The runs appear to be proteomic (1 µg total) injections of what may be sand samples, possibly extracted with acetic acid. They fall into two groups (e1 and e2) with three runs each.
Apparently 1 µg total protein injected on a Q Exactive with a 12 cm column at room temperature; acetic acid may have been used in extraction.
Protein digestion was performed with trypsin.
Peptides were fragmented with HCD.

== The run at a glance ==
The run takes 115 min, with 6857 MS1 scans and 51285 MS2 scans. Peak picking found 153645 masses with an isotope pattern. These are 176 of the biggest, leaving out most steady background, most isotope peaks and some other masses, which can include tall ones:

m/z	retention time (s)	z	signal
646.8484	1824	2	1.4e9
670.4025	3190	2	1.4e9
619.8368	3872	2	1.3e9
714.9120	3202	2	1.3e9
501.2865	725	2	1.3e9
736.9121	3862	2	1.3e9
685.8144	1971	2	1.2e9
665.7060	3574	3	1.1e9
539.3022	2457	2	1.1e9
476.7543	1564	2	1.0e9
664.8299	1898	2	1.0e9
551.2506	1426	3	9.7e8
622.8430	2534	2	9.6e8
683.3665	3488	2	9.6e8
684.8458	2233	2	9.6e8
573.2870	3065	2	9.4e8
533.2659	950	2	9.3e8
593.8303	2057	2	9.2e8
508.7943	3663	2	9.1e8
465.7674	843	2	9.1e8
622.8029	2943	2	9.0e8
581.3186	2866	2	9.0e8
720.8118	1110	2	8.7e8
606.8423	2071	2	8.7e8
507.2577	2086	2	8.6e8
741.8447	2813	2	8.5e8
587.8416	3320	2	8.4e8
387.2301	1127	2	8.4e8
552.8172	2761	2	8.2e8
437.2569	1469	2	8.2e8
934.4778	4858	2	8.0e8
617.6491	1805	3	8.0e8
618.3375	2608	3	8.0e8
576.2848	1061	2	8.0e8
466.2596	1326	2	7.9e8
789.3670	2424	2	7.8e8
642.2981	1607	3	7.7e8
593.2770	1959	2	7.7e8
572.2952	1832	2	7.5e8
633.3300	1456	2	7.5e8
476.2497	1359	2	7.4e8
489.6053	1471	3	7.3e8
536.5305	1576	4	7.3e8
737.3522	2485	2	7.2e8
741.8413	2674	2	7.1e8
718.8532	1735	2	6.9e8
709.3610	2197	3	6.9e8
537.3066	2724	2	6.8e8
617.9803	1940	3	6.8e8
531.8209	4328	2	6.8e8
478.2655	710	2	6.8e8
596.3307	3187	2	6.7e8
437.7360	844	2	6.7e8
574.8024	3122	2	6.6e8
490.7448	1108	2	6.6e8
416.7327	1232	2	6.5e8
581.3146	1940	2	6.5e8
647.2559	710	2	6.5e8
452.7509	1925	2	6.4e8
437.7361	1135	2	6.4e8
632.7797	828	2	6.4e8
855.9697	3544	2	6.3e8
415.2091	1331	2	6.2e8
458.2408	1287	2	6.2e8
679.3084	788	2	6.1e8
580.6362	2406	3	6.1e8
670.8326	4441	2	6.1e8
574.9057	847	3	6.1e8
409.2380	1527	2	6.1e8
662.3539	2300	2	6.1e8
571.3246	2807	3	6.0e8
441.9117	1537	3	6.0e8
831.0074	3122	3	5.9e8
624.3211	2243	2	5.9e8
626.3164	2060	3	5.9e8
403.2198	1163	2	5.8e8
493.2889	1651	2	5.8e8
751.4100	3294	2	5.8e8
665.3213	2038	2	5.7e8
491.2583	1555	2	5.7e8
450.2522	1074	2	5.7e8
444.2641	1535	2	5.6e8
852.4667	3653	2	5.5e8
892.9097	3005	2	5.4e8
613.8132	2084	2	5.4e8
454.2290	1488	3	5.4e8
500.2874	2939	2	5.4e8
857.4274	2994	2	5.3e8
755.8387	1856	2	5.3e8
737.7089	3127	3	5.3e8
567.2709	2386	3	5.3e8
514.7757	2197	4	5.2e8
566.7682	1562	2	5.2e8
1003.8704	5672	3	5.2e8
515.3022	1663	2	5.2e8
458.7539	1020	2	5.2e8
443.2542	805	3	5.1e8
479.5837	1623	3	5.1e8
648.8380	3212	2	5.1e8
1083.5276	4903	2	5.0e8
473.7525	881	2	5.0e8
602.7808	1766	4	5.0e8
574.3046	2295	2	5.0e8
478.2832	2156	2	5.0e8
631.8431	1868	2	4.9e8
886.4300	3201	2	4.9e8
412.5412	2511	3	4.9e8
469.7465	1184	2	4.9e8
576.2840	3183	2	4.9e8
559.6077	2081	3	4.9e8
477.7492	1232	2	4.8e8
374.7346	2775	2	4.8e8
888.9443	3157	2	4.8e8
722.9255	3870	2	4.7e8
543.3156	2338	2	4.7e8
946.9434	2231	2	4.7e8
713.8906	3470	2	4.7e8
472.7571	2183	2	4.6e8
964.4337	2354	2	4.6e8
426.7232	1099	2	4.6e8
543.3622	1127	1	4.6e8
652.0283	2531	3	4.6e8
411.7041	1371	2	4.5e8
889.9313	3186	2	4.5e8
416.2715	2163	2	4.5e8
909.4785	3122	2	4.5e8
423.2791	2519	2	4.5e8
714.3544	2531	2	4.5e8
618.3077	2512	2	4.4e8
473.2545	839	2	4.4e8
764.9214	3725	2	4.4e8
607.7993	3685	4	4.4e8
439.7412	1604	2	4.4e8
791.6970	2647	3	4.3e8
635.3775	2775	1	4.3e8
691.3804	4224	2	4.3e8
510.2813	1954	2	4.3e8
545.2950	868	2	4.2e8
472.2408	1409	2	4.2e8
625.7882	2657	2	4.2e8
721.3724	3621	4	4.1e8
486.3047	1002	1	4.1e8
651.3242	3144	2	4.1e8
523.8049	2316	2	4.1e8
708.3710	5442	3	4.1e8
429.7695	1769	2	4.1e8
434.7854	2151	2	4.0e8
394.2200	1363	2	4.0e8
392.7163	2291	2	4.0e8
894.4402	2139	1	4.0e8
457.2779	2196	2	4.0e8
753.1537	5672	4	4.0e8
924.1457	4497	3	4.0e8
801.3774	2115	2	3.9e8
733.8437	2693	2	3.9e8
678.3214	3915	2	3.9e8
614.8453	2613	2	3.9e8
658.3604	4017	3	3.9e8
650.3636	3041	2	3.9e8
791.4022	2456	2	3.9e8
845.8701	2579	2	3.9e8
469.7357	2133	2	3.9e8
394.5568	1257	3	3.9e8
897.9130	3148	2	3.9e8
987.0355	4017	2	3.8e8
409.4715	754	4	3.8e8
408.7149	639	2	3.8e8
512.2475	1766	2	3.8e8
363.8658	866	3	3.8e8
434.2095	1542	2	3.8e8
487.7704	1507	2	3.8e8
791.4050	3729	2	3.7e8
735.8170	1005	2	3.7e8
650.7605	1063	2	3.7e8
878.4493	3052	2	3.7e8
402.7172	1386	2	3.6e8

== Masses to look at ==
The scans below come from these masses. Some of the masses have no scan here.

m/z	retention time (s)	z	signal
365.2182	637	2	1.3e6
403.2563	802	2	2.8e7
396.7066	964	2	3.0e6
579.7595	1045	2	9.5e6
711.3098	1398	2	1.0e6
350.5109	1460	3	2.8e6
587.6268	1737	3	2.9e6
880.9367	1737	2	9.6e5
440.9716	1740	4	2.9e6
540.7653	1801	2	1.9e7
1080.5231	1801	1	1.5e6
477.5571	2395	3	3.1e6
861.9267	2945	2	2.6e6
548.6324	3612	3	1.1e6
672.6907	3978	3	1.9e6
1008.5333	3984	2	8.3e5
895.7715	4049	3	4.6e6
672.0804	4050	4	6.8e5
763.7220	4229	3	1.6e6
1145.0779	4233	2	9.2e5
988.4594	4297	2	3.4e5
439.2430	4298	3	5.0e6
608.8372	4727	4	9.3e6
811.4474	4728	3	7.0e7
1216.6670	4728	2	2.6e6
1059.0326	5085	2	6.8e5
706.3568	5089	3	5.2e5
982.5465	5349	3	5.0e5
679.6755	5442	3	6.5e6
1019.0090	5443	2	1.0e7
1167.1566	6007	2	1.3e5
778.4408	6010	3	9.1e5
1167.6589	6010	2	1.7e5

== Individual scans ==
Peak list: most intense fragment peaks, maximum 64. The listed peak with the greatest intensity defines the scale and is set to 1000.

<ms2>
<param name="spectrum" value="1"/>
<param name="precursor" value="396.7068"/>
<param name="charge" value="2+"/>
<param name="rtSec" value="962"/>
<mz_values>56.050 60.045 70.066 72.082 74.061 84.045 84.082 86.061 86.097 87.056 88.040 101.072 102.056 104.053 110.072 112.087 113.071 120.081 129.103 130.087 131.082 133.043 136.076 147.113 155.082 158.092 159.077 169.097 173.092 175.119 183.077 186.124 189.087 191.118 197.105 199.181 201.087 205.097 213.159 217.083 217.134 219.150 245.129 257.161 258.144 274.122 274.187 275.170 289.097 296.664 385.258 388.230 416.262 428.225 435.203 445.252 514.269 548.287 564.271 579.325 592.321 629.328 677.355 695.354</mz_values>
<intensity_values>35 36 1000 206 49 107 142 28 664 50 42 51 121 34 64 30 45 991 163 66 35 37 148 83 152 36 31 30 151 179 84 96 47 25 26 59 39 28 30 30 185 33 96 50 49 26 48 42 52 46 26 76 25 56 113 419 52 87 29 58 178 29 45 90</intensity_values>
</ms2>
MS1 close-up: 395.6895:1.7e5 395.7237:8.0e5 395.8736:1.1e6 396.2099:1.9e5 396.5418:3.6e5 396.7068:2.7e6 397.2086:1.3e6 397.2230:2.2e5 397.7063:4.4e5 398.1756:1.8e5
Peptide: EAFGNVR
Probability correct: 90%
Annotated peaks: 175.119 y1; 274.187 y2; 388.230 y3; 445.252 y4; 592.321 y5; 296.664 y5 2+; 201.087 b2; 158.092 y1-NH3; 257.161 y2-NH3; 428.225 y4-NH3; 183.077 b2-H2O; 102.056 a1; 173.092 a2; 72.082 immonium V; 84.045 immonium E-H2O; 87.056 immonium N; 112.087 immonium R-NH3; 120.081 immonium F

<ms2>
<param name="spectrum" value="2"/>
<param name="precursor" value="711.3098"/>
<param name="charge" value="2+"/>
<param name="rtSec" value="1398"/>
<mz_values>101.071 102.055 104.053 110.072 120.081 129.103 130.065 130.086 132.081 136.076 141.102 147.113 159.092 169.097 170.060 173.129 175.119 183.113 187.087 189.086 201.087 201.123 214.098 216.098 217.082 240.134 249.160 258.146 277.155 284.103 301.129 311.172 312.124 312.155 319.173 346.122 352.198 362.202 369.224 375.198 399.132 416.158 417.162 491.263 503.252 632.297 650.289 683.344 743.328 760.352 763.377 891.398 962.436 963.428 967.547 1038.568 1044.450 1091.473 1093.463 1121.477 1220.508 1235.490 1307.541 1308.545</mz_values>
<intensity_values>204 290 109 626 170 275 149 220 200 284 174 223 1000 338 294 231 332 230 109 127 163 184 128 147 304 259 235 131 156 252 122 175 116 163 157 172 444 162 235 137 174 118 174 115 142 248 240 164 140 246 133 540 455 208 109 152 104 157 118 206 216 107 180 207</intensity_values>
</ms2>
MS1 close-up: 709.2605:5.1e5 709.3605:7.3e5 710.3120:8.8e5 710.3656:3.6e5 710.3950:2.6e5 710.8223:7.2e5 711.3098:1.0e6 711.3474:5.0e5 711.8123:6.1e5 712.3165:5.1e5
Peptide: WNDENLC[Carbamidomethyl]QSQK
Probability correct: 99%
Annotated peaks: 147.113 y1; 362.202 y3; 650.289 y5; 763.377 y6; 1121.477 y9; 301.129 b2; 416.158 b3; 129.103 y1-H2O; 130.086 y1-NH3; 258.146 y2-NH3; 284.103 b2-NH3; 399.132 b3-NH3; 101.071 immonium Q; 102.055 immonium E; 159.092 immonium W
Likely also present: ISEEAMQEQAER (2+), giving 175.119 y1; 201.123 b2; 375.198 y3; 503.252 y4; 632.297 y5; 760.352 y6; 891.398 y7; 962.436 y8; 1091.473 y9

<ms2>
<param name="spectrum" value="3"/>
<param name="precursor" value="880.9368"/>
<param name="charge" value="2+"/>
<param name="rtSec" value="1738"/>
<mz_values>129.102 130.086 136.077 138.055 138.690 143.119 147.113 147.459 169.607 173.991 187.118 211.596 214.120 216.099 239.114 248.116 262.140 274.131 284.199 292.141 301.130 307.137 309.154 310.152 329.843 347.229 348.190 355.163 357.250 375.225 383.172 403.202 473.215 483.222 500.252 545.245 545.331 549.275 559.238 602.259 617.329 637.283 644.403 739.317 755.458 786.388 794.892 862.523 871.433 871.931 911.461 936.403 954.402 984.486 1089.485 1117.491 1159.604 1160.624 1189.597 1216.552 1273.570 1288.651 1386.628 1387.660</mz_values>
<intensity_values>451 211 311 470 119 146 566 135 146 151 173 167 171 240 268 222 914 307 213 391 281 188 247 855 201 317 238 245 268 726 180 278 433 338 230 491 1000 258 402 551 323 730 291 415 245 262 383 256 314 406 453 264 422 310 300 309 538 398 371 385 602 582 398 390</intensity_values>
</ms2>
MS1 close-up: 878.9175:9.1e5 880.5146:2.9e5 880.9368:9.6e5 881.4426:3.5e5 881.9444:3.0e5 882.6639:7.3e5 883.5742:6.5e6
Peptide: ATHYEHSQYVGLLDK
Probability correct: 99%
Annotated peaks: 147.113 y1; 262.140 y2; 375.225 y3; 545.331 y5; 644.403 y6; 1159.604 y10; 1288.651 y11; 794.892 y13 2+; 310.152 b3; 473.215 b4; 602.259 b5; 739.317 b6; 954.402 b8; 1117.491 b9; 559.238 b9 2+; 1216.552 b10; 1273.570 b11; 637.283 b11 2+; 1386.628 b12; 129.102 y1-H2O; 130.086 y1-NH3; 786.388 y13-NH3 2+; 292.141 b3-H2O; 936.403 b8-H2O; 871.931 parent-H2O 2+; 216.099 int. SQ; 239.114 int. TH; 284.199 int. GLL; 301.130 int. HY; 136.077 immonium Y

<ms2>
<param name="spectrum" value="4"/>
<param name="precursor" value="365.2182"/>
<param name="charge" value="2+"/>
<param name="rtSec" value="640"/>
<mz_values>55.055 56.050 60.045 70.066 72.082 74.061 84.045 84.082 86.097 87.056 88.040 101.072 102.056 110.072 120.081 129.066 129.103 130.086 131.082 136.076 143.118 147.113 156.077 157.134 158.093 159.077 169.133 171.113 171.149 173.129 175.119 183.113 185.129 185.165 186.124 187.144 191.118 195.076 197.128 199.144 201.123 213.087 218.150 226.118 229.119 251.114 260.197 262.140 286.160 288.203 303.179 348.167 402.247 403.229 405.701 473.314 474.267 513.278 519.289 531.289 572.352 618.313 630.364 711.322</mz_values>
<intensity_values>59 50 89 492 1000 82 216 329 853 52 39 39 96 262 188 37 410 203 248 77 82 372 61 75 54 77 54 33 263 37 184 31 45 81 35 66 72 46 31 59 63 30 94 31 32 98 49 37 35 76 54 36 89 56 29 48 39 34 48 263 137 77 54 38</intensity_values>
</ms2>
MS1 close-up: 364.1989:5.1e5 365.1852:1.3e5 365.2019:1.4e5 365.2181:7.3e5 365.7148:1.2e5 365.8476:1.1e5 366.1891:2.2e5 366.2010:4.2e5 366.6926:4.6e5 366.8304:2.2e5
Peptide: VVEVGAR
Probability correct: 99%
Annotated peaks: 175.119 y1; 303.179 y3; 402.247 y4; 531.289 y5; 630.364 y6; 199.144 b2; 158.093 y1-NH3; 513.278 y5-H2O; 171.149 a2; 72.082 immonium V; 84.045 immonium E-H2O; 102.056 immonium E

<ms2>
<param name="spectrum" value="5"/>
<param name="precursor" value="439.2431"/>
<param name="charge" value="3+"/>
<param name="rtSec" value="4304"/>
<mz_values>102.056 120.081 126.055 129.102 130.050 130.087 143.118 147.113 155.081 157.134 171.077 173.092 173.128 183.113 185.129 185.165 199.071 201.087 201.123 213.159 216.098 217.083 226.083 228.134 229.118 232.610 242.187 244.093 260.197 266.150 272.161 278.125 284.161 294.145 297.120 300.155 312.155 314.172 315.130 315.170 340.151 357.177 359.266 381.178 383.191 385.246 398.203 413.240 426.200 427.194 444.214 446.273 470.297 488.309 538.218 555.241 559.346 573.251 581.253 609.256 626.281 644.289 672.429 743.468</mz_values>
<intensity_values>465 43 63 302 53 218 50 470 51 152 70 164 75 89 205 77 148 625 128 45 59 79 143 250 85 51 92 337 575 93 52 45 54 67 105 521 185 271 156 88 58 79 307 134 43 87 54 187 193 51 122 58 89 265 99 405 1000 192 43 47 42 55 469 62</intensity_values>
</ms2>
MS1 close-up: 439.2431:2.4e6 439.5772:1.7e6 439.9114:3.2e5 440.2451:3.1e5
Peptide: ESLNEAIAEVLK
Probability correct: 99%
Annotated peaks: 147.113 y1; 260.197 y2; 359.266 y3; 488.309 y4; 559.346 y5; 672.429 y6; 743.468 y7; 217.083 b2; 444.214 b4; 573.251 b5; 644.289 b6; 129.102 y1-H2O; 130.087 y1-NH3; 242.187 y2-H2O; 470.297 y4-H2O; 199.071 b2-H2O; 312.155 b3-H2O; 426.200 b4-H2O; 555.241 b5-H2O; 626.281 b6-H2O; 102.056 a1; 157.134 int. AI-CO; 173.092 int. EA-CO; 173.128 int. SL-CO; 183.113 int. SL-H2O; 185.129 int. AI; 185.165 int. VL-CO; 201.087 int. EA; 201.123 int. SL; 213.159 int. VL; 216.098 int. NE-CO; 226.083 int. NE-H2O; 228.134 int. LN; 229.118 int. EV; 244.093 int. NE; 297.120 int. NEA-H2O; 300.155 int. AEV; 314.172 int. EAI; 315.130 int. NEA; 357.177 int. LNE; 413.240 int. IAEV

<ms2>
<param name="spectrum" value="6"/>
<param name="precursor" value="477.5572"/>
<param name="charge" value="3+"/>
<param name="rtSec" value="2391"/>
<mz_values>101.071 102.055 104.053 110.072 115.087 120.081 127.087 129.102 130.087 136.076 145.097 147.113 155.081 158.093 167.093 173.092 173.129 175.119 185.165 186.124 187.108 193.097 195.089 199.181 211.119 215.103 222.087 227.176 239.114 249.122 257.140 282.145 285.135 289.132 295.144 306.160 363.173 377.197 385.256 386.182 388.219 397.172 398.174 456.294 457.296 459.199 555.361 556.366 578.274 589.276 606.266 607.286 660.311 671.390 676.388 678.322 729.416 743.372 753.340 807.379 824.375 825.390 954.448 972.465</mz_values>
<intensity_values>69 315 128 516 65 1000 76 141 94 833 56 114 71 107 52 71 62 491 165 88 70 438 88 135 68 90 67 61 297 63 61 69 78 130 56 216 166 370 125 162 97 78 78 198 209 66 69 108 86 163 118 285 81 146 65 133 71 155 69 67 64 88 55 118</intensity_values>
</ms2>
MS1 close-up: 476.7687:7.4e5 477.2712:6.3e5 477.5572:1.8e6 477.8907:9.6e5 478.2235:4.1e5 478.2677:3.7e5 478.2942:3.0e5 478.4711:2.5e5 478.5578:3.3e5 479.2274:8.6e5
Peptide: GYTHFFAETAMR
Probability correct: 99%
Annotated peaks: 175.119 y1; 306.160 y2; 377.197 y3; 607.286 y5; 678.322 y6; 825.390 y7; 972.465 y8; 459.199 b4; 606.266 b5; 753.340 b6; 824.375 b7; 158.093 y1-NH3; 289.132 y2-NH3; 589.276 y5-H2O; 295.144 y5-H2O 2+; 660.311 y6-H2O; 807.379 y7-H2O; 954.448 y8-H2O; 193.097 a2; 578.274 a5; 145.097 int. TA-CO; 155.081 int. TA-H2O; 173.092 int. TA; 211.119 int. TH-CO; 239.114 int. TH; 257.140 int. HF-CO; 285.135 int. HF; 386.182 int. THF; 102.055 immonium E; 104.053 immonium M; 110.072 immonium H; 120.081 immonium F; 136.076 immonium Y

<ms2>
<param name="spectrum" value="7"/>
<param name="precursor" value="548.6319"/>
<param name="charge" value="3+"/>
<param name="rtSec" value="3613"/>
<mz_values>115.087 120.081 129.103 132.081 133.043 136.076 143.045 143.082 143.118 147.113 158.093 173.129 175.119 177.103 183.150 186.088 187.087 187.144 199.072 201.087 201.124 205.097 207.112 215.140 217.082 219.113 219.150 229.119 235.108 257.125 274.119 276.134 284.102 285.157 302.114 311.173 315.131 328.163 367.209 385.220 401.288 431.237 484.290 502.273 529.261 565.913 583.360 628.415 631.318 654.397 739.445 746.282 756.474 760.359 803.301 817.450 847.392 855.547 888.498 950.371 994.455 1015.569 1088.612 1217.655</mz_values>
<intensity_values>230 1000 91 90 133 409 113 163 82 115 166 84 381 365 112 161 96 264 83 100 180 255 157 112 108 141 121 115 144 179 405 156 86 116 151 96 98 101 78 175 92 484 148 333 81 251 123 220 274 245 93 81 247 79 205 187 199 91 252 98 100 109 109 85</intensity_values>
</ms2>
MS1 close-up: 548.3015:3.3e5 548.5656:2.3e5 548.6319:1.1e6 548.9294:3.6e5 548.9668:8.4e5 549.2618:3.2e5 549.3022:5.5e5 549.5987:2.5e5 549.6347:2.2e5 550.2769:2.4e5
Peptide: AANAVESIAYAVVHTK
Probability correct: 99%
Annotated peaks: 147.113 y1; 385.220 y3; 484.290 y4; 583.360 y5; 654.397 y6; 817.450 y7; 888.498 y8; 1088.612 y10; 1217.655 y11; 143.082 b2; 257.125 b3; 328.163 b4; 129.103 y1-H2O; 367.209 y3-H2O; 115.087 a2; 285.157 int. NAV; 136.076 immonium Y

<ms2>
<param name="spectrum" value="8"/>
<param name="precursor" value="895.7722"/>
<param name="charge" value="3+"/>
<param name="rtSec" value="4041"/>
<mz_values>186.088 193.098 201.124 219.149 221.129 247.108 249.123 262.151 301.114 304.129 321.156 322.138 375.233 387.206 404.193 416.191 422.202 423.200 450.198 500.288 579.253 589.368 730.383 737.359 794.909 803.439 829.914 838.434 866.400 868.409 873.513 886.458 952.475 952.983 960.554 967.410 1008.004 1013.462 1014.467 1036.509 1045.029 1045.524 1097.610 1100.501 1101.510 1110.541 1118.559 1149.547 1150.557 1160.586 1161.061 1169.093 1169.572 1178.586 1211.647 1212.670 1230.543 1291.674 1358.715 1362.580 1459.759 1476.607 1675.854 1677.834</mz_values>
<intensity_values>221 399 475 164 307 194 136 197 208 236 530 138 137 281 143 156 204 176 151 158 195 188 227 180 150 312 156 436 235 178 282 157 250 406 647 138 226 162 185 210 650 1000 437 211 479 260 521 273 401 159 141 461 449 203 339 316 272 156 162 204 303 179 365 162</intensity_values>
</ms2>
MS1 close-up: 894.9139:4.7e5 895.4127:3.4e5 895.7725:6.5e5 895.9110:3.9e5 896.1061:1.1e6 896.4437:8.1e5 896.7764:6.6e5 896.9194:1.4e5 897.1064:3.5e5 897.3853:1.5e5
Peptide: GAGYTFGQDISETFNHSNGLTLISR
Probability correct: 99%
Annotated peaks: 262.151 y2; 375.233 y3; 589.368 y5; 873.513 y8; 960.554 y9; 1097.610 y10; 1211.647 y11; 1358.715 y12; 1459.759 y13; 730.383 y13 2+; 794.909 y14 2+; 1675.854 y15; 838.434 y15 2+; 952.475 y17 2+; 1045.029 y19 2+; 1118.559 y20 2+; 1169.093 y21 2+; 186.088 b3; 450.198 b5; 829.914 y15-NH3 2+; 886.458 y16-NH3 2+; 1008.004 y18-NH3 2+; 1036.509 y19-NH3 2+; 1160.586 y21-NH3 2+; 579.253 b6-H2O; 422.202 a5; 201.124 int. IS; 221.129 int. TF-CO; 249.123 int. TF; 301.114 int. GQD; 304.129 int. GYT-H2O; 322.138 int. GYT; 952.983 y17 2+ isotope; 1045.524 y19 2+ isotope

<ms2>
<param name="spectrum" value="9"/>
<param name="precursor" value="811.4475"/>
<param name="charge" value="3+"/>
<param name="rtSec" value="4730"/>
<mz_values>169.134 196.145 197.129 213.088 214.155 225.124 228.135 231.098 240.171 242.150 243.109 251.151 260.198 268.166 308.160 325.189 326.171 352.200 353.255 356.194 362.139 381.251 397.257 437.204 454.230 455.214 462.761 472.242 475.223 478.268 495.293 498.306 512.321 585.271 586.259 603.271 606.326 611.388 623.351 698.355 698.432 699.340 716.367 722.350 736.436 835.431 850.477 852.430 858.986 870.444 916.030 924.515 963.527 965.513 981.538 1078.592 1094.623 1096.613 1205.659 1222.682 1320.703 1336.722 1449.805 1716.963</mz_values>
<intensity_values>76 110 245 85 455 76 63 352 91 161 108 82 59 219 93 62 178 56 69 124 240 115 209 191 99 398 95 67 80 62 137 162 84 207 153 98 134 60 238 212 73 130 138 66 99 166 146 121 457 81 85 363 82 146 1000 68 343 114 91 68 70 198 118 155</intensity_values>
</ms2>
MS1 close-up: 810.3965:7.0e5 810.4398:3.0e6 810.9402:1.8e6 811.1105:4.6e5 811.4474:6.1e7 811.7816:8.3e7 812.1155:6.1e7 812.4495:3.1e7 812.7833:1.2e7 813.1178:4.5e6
Peptide: QITEMLPGILNQLGPESLTHLK
Probability correct: 99%
Annotated peaks: 260.198 y2; 397.257 y3; 498.306 y4; 611.388 y5; 924.515 y8; 462.761 y8 2+; 981.538 y9; 1094.623 y10; 1222.682 y11; 1336.722 y12; 1449.805 y13; 1716.963 y16; 858.986 y16 2+; 242.150 b2; 472.242 b4; 716.367 b6; 870.444 b8; 1096.613 b10; 963.527 y9-H2O; 1205.659 y11-NH3; 850.477 y16-NH3 2+; 225.124 b2-NH3; 325.189 b3-H2O; 326.171 b3-NH3; 454.230 b4-H2O; 455.214 b4-NH3; 585.271 b5-H2O; 586.259 b5-NH3; 698.355 b6-H2O; 699.340 b6-NH3; 852.430 b8-H2O; 965.513 b9-H2O; 1078.592 b10-H2O; 1320.703 b12-H2O; 214.155 a2; 213.088 int. TE-H2O; 228.135 int. LN; 231.098 int. TE; 243.109 int. NQ; 251.151 int. HL; 268.166 int. LPG; 352.200 int. LTH; 356.194 int. LNQ; 362.139 int. TEM; 381.251 int. LPGI; 475.223 int. ITEM; 495.293 int. PGILN; 623.351 int. PGILNQ

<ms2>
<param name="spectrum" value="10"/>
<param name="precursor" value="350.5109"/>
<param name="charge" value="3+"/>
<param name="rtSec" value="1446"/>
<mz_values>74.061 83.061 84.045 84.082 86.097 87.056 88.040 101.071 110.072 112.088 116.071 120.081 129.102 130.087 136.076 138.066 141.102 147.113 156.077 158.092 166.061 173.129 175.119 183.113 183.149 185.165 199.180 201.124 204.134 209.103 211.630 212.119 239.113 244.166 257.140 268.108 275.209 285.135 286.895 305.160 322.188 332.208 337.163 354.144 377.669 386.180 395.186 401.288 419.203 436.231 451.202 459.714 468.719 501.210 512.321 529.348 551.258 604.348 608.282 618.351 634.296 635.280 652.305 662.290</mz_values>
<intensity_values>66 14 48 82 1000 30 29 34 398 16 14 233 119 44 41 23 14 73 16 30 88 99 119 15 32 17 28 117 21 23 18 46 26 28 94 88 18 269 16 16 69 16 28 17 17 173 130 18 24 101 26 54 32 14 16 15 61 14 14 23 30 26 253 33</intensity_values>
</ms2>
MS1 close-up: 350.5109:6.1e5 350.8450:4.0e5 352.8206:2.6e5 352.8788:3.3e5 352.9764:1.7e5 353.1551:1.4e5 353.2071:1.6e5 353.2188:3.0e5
Peptide: LFHTDNFR
Probability correct: 99%
Annotated peaks: 175.119 y1; 322.188 y2; 436.231 y3; 551.258 y4; 652.305 y5; 395.186 y6 2+; 468.719 y7 2+; 158.092 y1-NH3; 305.160 y2-NH3; 419.203 y3-NH3; 634.296 y5-H2O; 635.280 y5-NH3; 386.180 y6-H2O 2+; 459.714 y7-H2O 2+; 239.113 int. HT; 257.140 int. FH-CO; 285.135 int. FH; 354.144 int. HTD; 501.210 int. FHTD; 74.061 immonium T; 86.097 immonium L/I; 87.056 immonium N; 88.040 immonium D; 110.072 immonium H; 112.088 immonium R-NH3; 120.081 immonium F

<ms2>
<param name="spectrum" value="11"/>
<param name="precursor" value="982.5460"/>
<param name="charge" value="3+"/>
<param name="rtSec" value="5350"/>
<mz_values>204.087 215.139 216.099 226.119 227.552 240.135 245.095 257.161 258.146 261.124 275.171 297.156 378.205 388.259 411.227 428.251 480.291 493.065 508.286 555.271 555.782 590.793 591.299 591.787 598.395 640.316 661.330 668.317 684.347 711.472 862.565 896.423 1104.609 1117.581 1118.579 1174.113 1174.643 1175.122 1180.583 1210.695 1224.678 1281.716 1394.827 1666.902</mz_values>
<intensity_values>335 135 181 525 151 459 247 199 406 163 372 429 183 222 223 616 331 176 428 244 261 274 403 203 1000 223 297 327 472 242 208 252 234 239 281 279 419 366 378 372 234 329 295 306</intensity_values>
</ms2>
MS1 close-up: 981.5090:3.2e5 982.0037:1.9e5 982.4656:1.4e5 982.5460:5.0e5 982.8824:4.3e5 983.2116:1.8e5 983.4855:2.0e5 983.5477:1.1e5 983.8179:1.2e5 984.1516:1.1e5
Peptide: ASVLHC[Carbamidomethyl]IDVNAVSALLASQHFLPLLQK at M+1
Probability correct: 99%
Annotated peaks: 275.171 y2; 388.259 y3; 598.395 y5; 711.472 y6; 1210.695 y10; 1281.716 y11; 1394.827 y12; 258.146 b3; 508.286 b5; 668.317 b6; 896.423 b8; 555.271 b10 2+; 1180.583 b11; 590.793 b11 2+; 640.316 b12 2+; 1117.581 b21 2+; 1174.113 b22 2+; 257.161 y2-H2O; 240.135 b3-H2O; 480.291 a5; 216.099 int. SQ; 591.299 b11 2+ isotope

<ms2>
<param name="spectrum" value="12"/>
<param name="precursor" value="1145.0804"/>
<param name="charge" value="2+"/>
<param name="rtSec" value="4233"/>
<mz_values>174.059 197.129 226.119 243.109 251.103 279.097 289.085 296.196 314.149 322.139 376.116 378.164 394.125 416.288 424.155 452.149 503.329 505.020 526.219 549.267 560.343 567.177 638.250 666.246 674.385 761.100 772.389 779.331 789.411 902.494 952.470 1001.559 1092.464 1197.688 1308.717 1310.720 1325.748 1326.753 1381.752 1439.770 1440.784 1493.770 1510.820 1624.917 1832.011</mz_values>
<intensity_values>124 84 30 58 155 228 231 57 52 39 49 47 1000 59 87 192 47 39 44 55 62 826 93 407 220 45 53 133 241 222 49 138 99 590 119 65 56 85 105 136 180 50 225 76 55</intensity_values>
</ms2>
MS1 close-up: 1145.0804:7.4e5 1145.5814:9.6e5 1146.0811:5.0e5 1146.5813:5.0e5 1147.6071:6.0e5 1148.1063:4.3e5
Peptide: [Acetyl]-MDYDVIANQPVVIDNGSGVIK
Probability correct: 99%
Annotated peaks: 416.288 y4; 560.343 y6; 674.385 y7; 789.411 y8; 902.494 y9; 1001.559 y10; 1197.688 y12; 1325.748 y13; 1510.820 y15; 174.059 b1; 289.085 b2; 452.149 b3; 567.177 b4; 666.246 b5; 779.331 b6; 1092.464 b9; 772.389 y8-NH3; 1308.717 y13-NH3; 424.155 a3; 638.250 a5; 197.129 int. PV; 226.119 int. QP; 243.109 int. NQ; 251.103 int. DY-CO; 279.097 int. DY; 296.196 int. PVV; 314.149 int. ANQ; 378.164 int. YDV; 394.125 int. DYD; 1326.753 y13 isotope

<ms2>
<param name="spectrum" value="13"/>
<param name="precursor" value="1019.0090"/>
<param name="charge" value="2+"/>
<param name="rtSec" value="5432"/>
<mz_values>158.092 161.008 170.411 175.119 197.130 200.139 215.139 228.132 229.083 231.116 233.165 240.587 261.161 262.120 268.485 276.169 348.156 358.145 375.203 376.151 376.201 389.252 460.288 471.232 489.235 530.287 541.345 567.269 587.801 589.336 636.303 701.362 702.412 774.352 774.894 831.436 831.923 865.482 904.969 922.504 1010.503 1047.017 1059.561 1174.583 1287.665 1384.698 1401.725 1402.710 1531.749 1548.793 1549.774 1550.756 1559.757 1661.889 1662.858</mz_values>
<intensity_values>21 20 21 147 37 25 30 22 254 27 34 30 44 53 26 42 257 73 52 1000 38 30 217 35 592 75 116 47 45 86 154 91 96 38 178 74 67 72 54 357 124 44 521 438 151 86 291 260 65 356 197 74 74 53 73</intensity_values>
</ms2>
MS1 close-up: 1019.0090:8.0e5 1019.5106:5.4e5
Peptide: [Acetyl]-GEFLFNIDHGYLEALTR
Probability correct: 99%
Annotated peaks: 175.119 y1; 276.169 y2; 389.252 y3; 460.288 y4; 589.336 y5; 702.412 y6; 865.482 y7; 922.504 y8; 1059.561 y9; 530.287 y9 2+; 1174.583 y10; 587.801 y10 2+; 1287.665 y11; 1401.725 y12; 701.362 y12 2+; 1548.793 y13; 774.894 y13 2+; 1661.889 y14; 831.436 y14 2+; 904.969 y15 2+; 229.083 b2; 376.151 b3; 489.235 b4; 636.303 b5; 158.092 y1-NH3; 1384.698 y12-NH3; 1531.749 y13-NH3; 358.145 b3-H2O; 471.232 b4-H2O; 348.156 a3; 1010.503 parent-NH3 2+; 197.130 int. LT-H2O; 215.139 int. LT; 233.165 int. FL-CO; 261.161 int. FL; 262.120 int. FN; 375.203 int. LFN

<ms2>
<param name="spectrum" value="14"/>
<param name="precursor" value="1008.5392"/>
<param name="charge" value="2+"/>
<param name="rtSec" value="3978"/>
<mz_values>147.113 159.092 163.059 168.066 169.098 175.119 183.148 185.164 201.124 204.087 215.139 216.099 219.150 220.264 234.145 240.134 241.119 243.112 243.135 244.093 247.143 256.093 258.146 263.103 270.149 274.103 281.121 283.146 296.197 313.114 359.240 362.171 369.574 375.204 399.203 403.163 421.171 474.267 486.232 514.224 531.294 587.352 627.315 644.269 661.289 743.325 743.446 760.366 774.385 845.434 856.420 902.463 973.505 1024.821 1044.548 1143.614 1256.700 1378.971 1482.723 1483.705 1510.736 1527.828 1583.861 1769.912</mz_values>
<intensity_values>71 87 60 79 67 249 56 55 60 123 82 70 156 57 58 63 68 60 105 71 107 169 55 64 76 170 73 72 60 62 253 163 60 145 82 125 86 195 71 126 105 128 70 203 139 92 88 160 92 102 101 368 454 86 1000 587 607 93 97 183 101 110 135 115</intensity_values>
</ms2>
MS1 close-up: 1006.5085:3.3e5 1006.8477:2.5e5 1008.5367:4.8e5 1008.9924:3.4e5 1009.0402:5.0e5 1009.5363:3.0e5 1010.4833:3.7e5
Peptide: FVDAGGNVLVAAGSNIGDALR
Probability correct: 90%
Annotated peaks: 175.119 y1; 359.240 y3; 474.267 y4; 531.294 y5; 845.434 y8; 902.463 y9; 973.505 y10; 1044.548 y11; 1143.614 y12; 1256.700 y13; 1583.861 y17; 1769.912 y19; 247.143 b2; 362.171 b3; 661.289 b7; 760.366 b8; 644.269 b7-NH3; 743.325 b8-NH3; 856.420 b9-NH3; 219.150 a2; 216.099 int. AGS; 244.093 int. DAG

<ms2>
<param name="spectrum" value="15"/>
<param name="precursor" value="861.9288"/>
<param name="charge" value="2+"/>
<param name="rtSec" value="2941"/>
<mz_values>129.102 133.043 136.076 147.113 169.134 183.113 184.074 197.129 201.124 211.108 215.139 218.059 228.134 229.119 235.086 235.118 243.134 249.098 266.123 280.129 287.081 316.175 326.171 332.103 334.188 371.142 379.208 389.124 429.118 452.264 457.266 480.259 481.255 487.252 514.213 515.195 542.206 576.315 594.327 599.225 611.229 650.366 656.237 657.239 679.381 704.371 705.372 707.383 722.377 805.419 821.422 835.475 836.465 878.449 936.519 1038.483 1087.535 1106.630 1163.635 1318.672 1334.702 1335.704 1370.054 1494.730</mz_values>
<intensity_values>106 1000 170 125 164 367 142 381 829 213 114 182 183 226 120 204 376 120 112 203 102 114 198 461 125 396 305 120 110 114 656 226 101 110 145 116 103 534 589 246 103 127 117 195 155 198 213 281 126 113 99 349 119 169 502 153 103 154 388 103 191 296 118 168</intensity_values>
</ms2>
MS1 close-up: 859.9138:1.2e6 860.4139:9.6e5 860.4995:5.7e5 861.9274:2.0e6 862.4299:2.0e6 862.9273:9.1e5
Peptide: EVC[Carbamidomethyl]GNGGLTLQHPVEL
Probability correct: 99%
Annotated peaks: 457.266 y4; 594.327 y5; 722.377 y6; 835.475 y7; 936.519 y8; 1106.630 y10; 1163.635 y11; 1334.702 y13; 1494.730 y14; 229.119 b2; 243.134 y2-H2O; 576.315 y5-H2O; 704.371 y6-H2O; 211.108 b2-H2O; 371.142 b3-H2O; 542.206 b5-H2O; 599.225 b6-H2O; 656.237 b7-H2O; 657.239 b7-NH3; 201.124 a2; 169.134 int. PV-CO; 197.129 int. PV; 215.139 int. LT; 218.059 int. C[Carbamidomethyl]G; 228.134 int. GGL; 235.118 int. HP; 266.123 int. QH; 326.171 int. PVE; 332.103 int. C[Carbamidomethyl]GN; 334.188 int. HPV; 379.208 int. LQH; 389.124 int. C[Carbamidomethyl]GNG; 480.259 int. TLQH; 133.043 immonium C(cam); 1335.704 y13 isotope

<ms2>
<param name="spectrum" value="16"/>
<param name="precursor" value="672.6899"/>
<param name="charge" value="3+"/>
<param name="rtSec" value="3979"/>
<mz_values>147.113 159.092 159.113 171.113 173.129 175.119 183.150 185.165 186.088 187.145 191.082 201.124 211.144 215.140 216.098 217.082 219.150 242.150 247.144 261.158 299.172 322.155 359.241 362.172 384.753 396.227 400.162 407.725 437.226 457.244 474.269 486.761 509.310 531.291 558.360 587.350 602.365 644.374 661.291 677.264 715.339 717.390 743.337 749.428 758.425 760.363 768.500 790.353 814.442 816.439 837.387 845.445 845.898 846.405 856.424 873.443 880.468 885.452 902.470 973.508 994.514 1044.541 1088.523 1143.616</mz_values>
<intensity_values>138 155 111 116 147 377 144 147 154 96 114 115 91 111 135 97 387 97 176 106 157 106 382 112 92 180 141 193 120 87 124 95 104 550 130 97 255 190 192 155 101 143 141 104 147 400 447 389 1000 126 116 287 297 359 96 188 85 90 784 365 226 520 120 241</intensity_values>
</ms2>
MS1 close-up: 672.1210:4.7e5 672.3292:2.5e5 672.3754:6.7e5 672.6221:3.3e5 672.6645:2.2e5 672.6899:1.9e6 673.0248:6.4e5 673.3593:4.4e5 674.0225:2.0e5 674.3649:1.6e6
Same neutral mass as scan 14, in a different charge state and at about the same time. Shared peaks include scan 14's y3, y4, y5, y8, y9, y10, y11 and y12.
Peptide: FVDAGGNVLVAAGSNIGDALR
Probability correct: 99%
Annotated peaks: 175.119 y1; 359.241 y3; 474.269 y4; 531.291 y5; 644.374 y6; 758.425 y7; 845.445 y8; 902.470 y9; 973.508 y10; 1044.541 y11; 1143.616 y12; 885.452 y19 2+; 247.144 b2; 362.172 b3; 661.291 b7; 760.363 b8; 873.443 b9; 457.244 y4-NH3; 743.337 b8-NH3; 856.424 b9-NH3; 219.150 a2; 171.113 int. VA; 186.088 int. AGG; 216.098 int. AGS; 242.150 int. VAA; 299.172 int. VAAG

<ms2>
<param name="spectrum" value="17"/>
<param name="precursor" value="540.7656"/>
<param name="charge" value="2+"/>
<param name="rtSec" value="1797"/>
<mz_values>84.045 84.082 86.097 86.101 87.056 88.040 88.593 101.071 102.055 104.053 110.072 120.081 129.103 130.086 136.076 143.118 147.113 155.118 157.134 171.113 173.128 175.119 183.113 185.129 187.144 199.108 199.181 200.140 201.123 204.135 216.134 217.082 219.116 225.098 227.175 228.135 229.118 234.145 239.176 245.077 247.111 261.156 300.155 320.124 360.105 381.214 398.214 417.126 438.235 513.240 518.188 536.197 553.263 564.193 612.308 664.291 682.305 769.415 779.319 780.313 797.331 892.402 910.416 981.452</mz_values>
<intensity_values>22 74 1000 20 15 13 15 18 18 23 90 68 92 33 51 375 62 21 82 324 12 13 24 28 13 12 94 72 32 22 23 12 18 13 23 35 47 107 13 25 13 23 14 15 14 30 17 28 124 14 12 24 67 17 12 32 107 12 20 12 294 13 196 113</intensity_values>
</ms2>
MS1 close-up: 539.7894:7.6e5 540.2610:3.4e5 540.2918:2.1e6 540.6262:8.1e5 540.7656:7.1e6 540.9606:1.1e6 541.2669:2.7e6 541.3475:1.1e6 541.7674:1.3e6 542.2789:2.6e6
Peptide: VAIDEDGFSK
Probability correct: 99%
Annotated peaks: 147.113 y1; 234.145 y2; 381.214 y3; 438.235 y4; 553.263 y5; 682.305 y6; 797.331 y7; 910.416 y8; 981.452 y9; 171.113 b2; 129.103 y1-H2O; 130.086 y1-NH3; 216.134 y2-H2O; 664.291 y6-H2O; 779.319 y7-H2O; 892.402 y8-H2O; 143.118 a2; 157.134 int. AI-CO; 185.129 int. AI; 201.123 int. ID-CO; 217.082 int. DE-CO; 229.118 int. ID; 245.077 int. DE; 300.155 int. AID; 320.124 int. DGF; 360.105 int. DED; 417.126 int. DEDG; 84.045 immonium E-H2O; 84.082 immonium K-NH3; 86.097 immonium L/I; 88.040 immonium D; 102.055 immonium E; 120.081 immonium F

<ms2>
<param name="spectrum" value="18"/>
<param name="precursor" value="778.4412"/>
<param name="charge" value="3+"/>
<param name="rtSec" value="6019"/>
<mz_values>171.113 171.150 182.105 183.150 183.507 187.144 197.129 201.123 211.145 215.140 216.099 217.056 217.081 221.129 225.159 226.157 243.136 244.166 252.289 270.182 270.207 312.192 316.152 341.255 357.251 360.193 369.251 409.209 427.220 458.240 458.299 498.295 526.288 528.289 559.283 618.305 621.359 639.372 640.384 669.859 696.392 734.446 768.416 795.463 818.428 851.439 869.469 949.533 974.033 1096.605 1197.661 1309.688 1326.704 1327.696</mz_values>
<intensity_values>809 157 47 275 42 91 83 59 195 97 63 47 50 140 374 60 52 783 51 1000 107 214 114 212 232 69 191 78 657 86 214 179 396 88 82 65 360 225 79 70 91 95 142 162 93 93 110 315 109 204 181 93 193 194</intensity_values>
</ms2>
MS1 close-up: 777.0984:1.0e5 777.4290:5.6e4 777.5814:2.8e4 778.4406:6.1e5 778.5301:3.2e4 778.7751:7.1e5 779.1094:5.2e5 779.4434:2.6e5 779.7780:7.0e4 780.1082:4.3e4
Peptide: VAVVPITDVIETFNTLYTLPK
Probability correct: 99%
Annotated peaks: 244.166 y2; 357.251 y3; 458.299 y4; 621.359 y5; 734.446 y6; 949.533 y8; 1096.605 y9; 1197.661 y10; 1326.704 y11; 171.113 b2; 270.182 b3; 369.251 b4; 795.463 b8; 226.157 y2-H2O; 818.428 y14-H2O 2+; 974.033 y17-H2O 2+; 341.255 a4; 183.150 int. PI-CO; 187.144 int. IT-CO; 197.129 int. VP; 211.145 int. PI; 215.140 int. IT; 216.099 int. NT; 217.081 int. TD; 243.136 int. IE; 312.192 int. PIT; 316.152 int. TDV; 427.220 int. PITD; 526.288 int. PITDV; 639.372 int. PITDVI; 1327.696 y11 isotope

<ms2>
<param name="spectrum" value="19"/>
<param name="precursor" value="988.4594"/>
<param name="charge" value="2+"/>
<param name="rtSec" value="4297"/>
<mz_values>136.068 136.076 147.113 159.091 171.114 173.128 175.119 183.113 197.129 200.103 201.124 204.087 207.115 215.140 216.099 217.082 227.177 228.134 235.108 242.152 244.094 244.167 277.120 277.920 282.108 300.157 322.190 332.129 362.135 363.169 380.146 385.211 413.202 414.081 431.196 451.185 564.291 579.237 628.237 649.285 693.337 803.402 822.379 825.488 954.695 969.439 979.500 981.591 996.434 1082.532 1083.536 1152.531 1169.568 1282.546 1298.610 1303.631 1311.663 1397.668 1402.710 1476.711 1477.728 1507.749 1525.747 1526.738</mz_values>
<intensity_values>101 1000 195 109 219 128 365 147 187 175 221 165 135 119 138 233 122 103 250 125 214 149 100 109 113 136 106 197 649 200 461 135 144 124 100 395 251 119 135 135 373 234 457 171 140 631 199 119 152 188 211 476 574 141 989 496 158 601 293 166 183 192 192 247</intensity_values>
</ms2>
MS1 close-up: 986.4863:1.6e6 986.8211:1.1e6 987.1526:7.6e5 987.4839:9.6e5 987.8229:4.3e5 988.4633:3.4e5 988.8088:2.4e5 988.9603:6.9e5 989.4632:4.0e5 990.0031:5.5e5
Peptide: DTYAQVESLFEEQNFR
Probability correct: 99%
Annotated peaks: 175.119 y1; 322.190 y2; 564.291 y4; 693.337 y5; 822.379 y6; 969.439 y7; 1082.532 y8; 1169.568 y9; 1298.610 y10; 1397.668 y11; 1525.747 y12; 217.082 b2; 380.146 b3; 451.185 b4; 579.237 b5; 1152.531 y9-NH3; 362.135 b3-H2O; 173.128 int. SL-CO; 183.113 int. SL-H2O; 200.103 int. AQ; 201.124 int. SL; 207.115 int. YA-CO; 228.134 int. QV; 235.108 int. YA; 277.120 int. FE; 363.169 int. YAQ; 136.076 immonium Y; 1083.536 y8 isotope; 1526.738 y12 isotope

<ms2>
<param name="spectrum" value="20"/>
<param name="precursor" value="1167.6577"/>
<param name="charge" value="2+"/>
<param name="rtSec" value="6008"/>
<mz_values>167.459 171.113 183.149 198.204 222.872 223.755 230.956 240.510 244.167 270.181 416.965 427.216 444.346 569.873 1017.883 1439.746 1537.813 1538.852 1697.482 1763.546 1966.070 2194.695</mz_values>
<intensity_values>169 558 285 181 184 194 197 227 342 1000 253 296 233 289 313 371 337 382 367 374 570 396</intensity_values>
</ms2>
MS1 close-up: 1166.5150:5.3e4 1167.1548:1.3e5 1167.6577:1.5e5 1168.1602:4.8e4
Peptide: VAVVPITDVIETFNTLYTLPK at M+1
Probability correct: 60%
Other candidates: something unlisted (40%)
Annotated peaks: 244.167 y2; 1538.852 y13; 171.113 b2; 270.181 b3; 427.216 int. PITD

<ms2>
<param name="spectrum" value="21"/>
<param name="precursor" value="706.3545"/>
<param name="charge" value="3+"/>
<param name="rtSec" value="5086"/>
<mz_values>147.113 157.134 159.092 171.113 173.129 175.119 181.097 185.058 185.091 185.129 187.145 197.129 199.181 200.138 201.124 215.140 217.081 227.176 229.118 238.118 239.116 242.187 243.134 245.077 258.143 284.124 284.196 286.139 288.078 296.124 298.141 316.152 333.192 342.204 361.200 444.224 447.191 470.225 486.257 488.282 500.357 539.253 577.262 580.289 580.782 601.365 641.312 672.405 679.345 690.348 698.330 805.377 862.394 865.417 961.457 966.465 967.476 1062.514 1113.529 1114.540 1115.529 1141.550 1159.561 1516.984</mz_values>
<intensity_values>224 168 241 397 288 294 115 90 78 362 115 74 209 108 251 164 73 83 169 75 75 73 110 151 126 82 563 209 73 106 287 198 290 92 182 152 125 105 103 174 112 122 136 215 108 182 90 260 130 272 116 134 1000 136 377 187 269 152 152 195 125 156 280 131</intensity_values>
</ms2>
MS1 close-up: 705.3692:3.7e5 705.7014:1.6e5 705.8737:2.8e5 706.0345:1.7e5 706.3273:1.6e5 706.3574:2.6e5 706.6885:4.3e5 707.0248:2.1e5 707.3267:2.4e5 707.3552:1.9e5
Peptide: GILLDSIMDPTVGDLDEWK
Probability correct: 99%
Annotated peaks: 147.113 y1; 333.192 y2; 577.262 y4; 690.348 y5; 805.377 y6; 862.394 y7; 961.457 y8; 1062.514 y9; 1159.561 y10; 580.289 y10 2+; 171.113 b2; 284.196 b3; 444.224 y3-H2O; 1141.550 y10-H2O; 258.143 int. TVG; 286.139 int. GDL; 298.141 int. LDS-H2O; 316.152 int. LDS; 342.204 int. LLD; 447.191 int. DSIM; 470.225 int. PTVGD; 159.092 immonium W

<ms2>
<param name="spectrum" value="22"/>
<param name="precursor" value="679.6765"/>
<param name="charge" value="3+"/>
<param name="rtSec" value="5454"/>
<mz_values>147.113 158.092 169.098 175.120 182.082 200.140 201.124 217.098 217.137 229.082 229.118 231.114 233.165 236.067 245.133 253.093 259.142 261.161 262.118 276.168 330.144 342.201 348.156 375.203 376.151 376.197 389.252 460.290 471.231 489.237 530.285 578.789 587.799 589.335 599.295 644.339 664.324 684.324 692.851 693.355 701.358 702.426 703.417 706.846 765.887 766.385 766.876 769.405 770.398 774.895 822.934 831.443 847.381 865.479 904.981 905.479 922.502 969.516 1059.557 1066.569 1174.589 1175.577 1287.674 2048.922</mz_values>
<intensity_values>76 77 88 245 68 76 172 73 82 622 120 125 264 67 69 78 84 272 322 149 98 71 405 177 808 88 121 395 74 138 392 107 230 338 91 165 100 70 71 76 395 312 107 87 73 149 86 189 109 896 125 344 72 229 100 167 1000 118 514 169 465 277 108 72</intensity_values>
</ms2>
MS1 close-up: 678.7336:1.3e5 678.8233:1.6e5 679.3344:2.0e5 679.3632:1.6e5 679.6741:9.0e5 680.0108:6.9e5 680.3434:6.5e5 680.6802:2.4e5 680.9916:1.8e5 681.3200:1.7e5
Same neutral mass as scan 13, in a different charge state and at about the same time. The peaks in common include scan 13's y9 2+, y10, y10 2+, y11, y12 2+, y13 2+, y14 2+ and y15 2+.
Peptide: [Acetyl]-GEFLFNIDHGYLEALTR
Probability correct: 99%
Annotated peaks: 175.120 y1; 276.168 y2; 389.252 y3; 460.290 y4; 589.335 y5; 702.426 y6; 865.479 y7; 922.502 y8; 1059.557 y9; 530.285 y9 2+; 1174.589 y10; 587.799 y10 2+; 1287.674 y11; 644.339 y11 2+; 701.358 y12 2+; 774.895 y13 2+; 831.443 y14 2+; 904.981 y15 2+; 229.082 b2; 376.151 b3; 489.237 b4; 158.092 y1-NH3; 259.142 y2-NH3; 905.479 y8-NH3; 578.789 y10-H2O 2+; 692.851 y12-NH3 2+; 765.887 y13-H2O 2+; 766.385 y13-NH3 2+; 822.934 y14-NH3 2+; 471.231 b4-H2O; 348.156 a3; 201.124 int. ID-CO; 229.118 int. ID; 233.165 int. FL-CO; 253.093 int. DH; 261.161 int. FL; 262.118 int. FN; 375.203 int. LFN; 693.355 y12-NH3 2+ isotope

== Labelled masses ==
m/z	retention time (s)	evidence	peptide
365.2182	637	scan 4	VVEVGAR
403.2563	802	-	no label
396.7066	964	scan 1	EAFGNVR
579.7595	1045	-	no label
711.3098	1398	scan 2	WNDENLC[Carbamidomethyl]QSQK
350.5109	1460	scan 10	LFHTDNFR
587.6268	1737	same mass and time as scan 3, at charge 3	ATHYEHSQYVGLLDK
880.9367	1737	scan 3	ATHYEHSQYVGLLDK
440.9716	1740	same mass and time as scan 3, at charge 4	ATHYEHSQYVGLLDK
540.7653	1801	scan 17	VAIDEDGFSK
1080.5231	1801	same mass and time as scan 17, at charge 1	VAIDEDGFSK
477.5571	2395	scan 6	GYTHFFAETAMR
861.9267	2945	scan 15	EVC[Carbamidomethyl]GNGGLTLQHPVEL
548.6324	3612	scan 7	AANAVESIAYAVVHTK
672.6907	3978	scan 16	FVDAGGNVLVAAGSNIGDALR
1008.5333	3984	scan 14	FVDAGGNVLVAAGSNIGDALR
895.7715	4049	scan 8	GAGYTFGQDISETFNHSNGLTLISR
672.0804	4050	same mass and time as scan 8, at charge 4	GAGYTFGQDISETFNHSNGLTLISR
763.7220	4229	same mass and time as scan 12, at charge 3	[Acetyl]-MDYDVIANQPVVIDNGSGVIK
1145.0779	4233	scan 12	[Acetyl]-MDYDVIANQPVVIDNGSGVIK
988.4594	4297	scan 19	DTYAQVESLFEEQNFR
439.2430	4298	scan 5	ESLNEAIAEVLK
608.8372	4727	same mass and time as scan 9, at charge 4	QITEMLPGILNQLGPESLTHLK
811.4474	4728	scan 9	QITEMLPGILNQLGPESLTHLK
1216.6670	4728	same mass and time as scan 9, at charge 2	QITEMLPGILNQLGPESLTHLK
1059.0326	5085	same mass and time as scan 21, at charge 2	GILLDSIMDPTVGDLDEWK
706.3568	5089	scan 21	GILLDSIMDPTVGDLDEWK
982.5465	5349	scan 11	ASVLHC[Carbamidomethyl]IDVNAVSALLASQHFLPLLQK at M+1
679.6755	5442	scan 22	[Acetyl]-GEFLFNIDHGYLEALTR
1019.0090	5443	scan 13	[Acetyl]-GEFLFNIDHGYLEALTR
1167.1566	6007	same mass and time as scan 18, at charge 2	VAVVPITDVIETFNTLYTLPK
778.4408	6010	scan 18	VAVVPITDVIETFNTLYTLPK
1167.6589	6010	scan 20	VAVVPITDVIETFNTLYTLPK at M+1 (uncertain)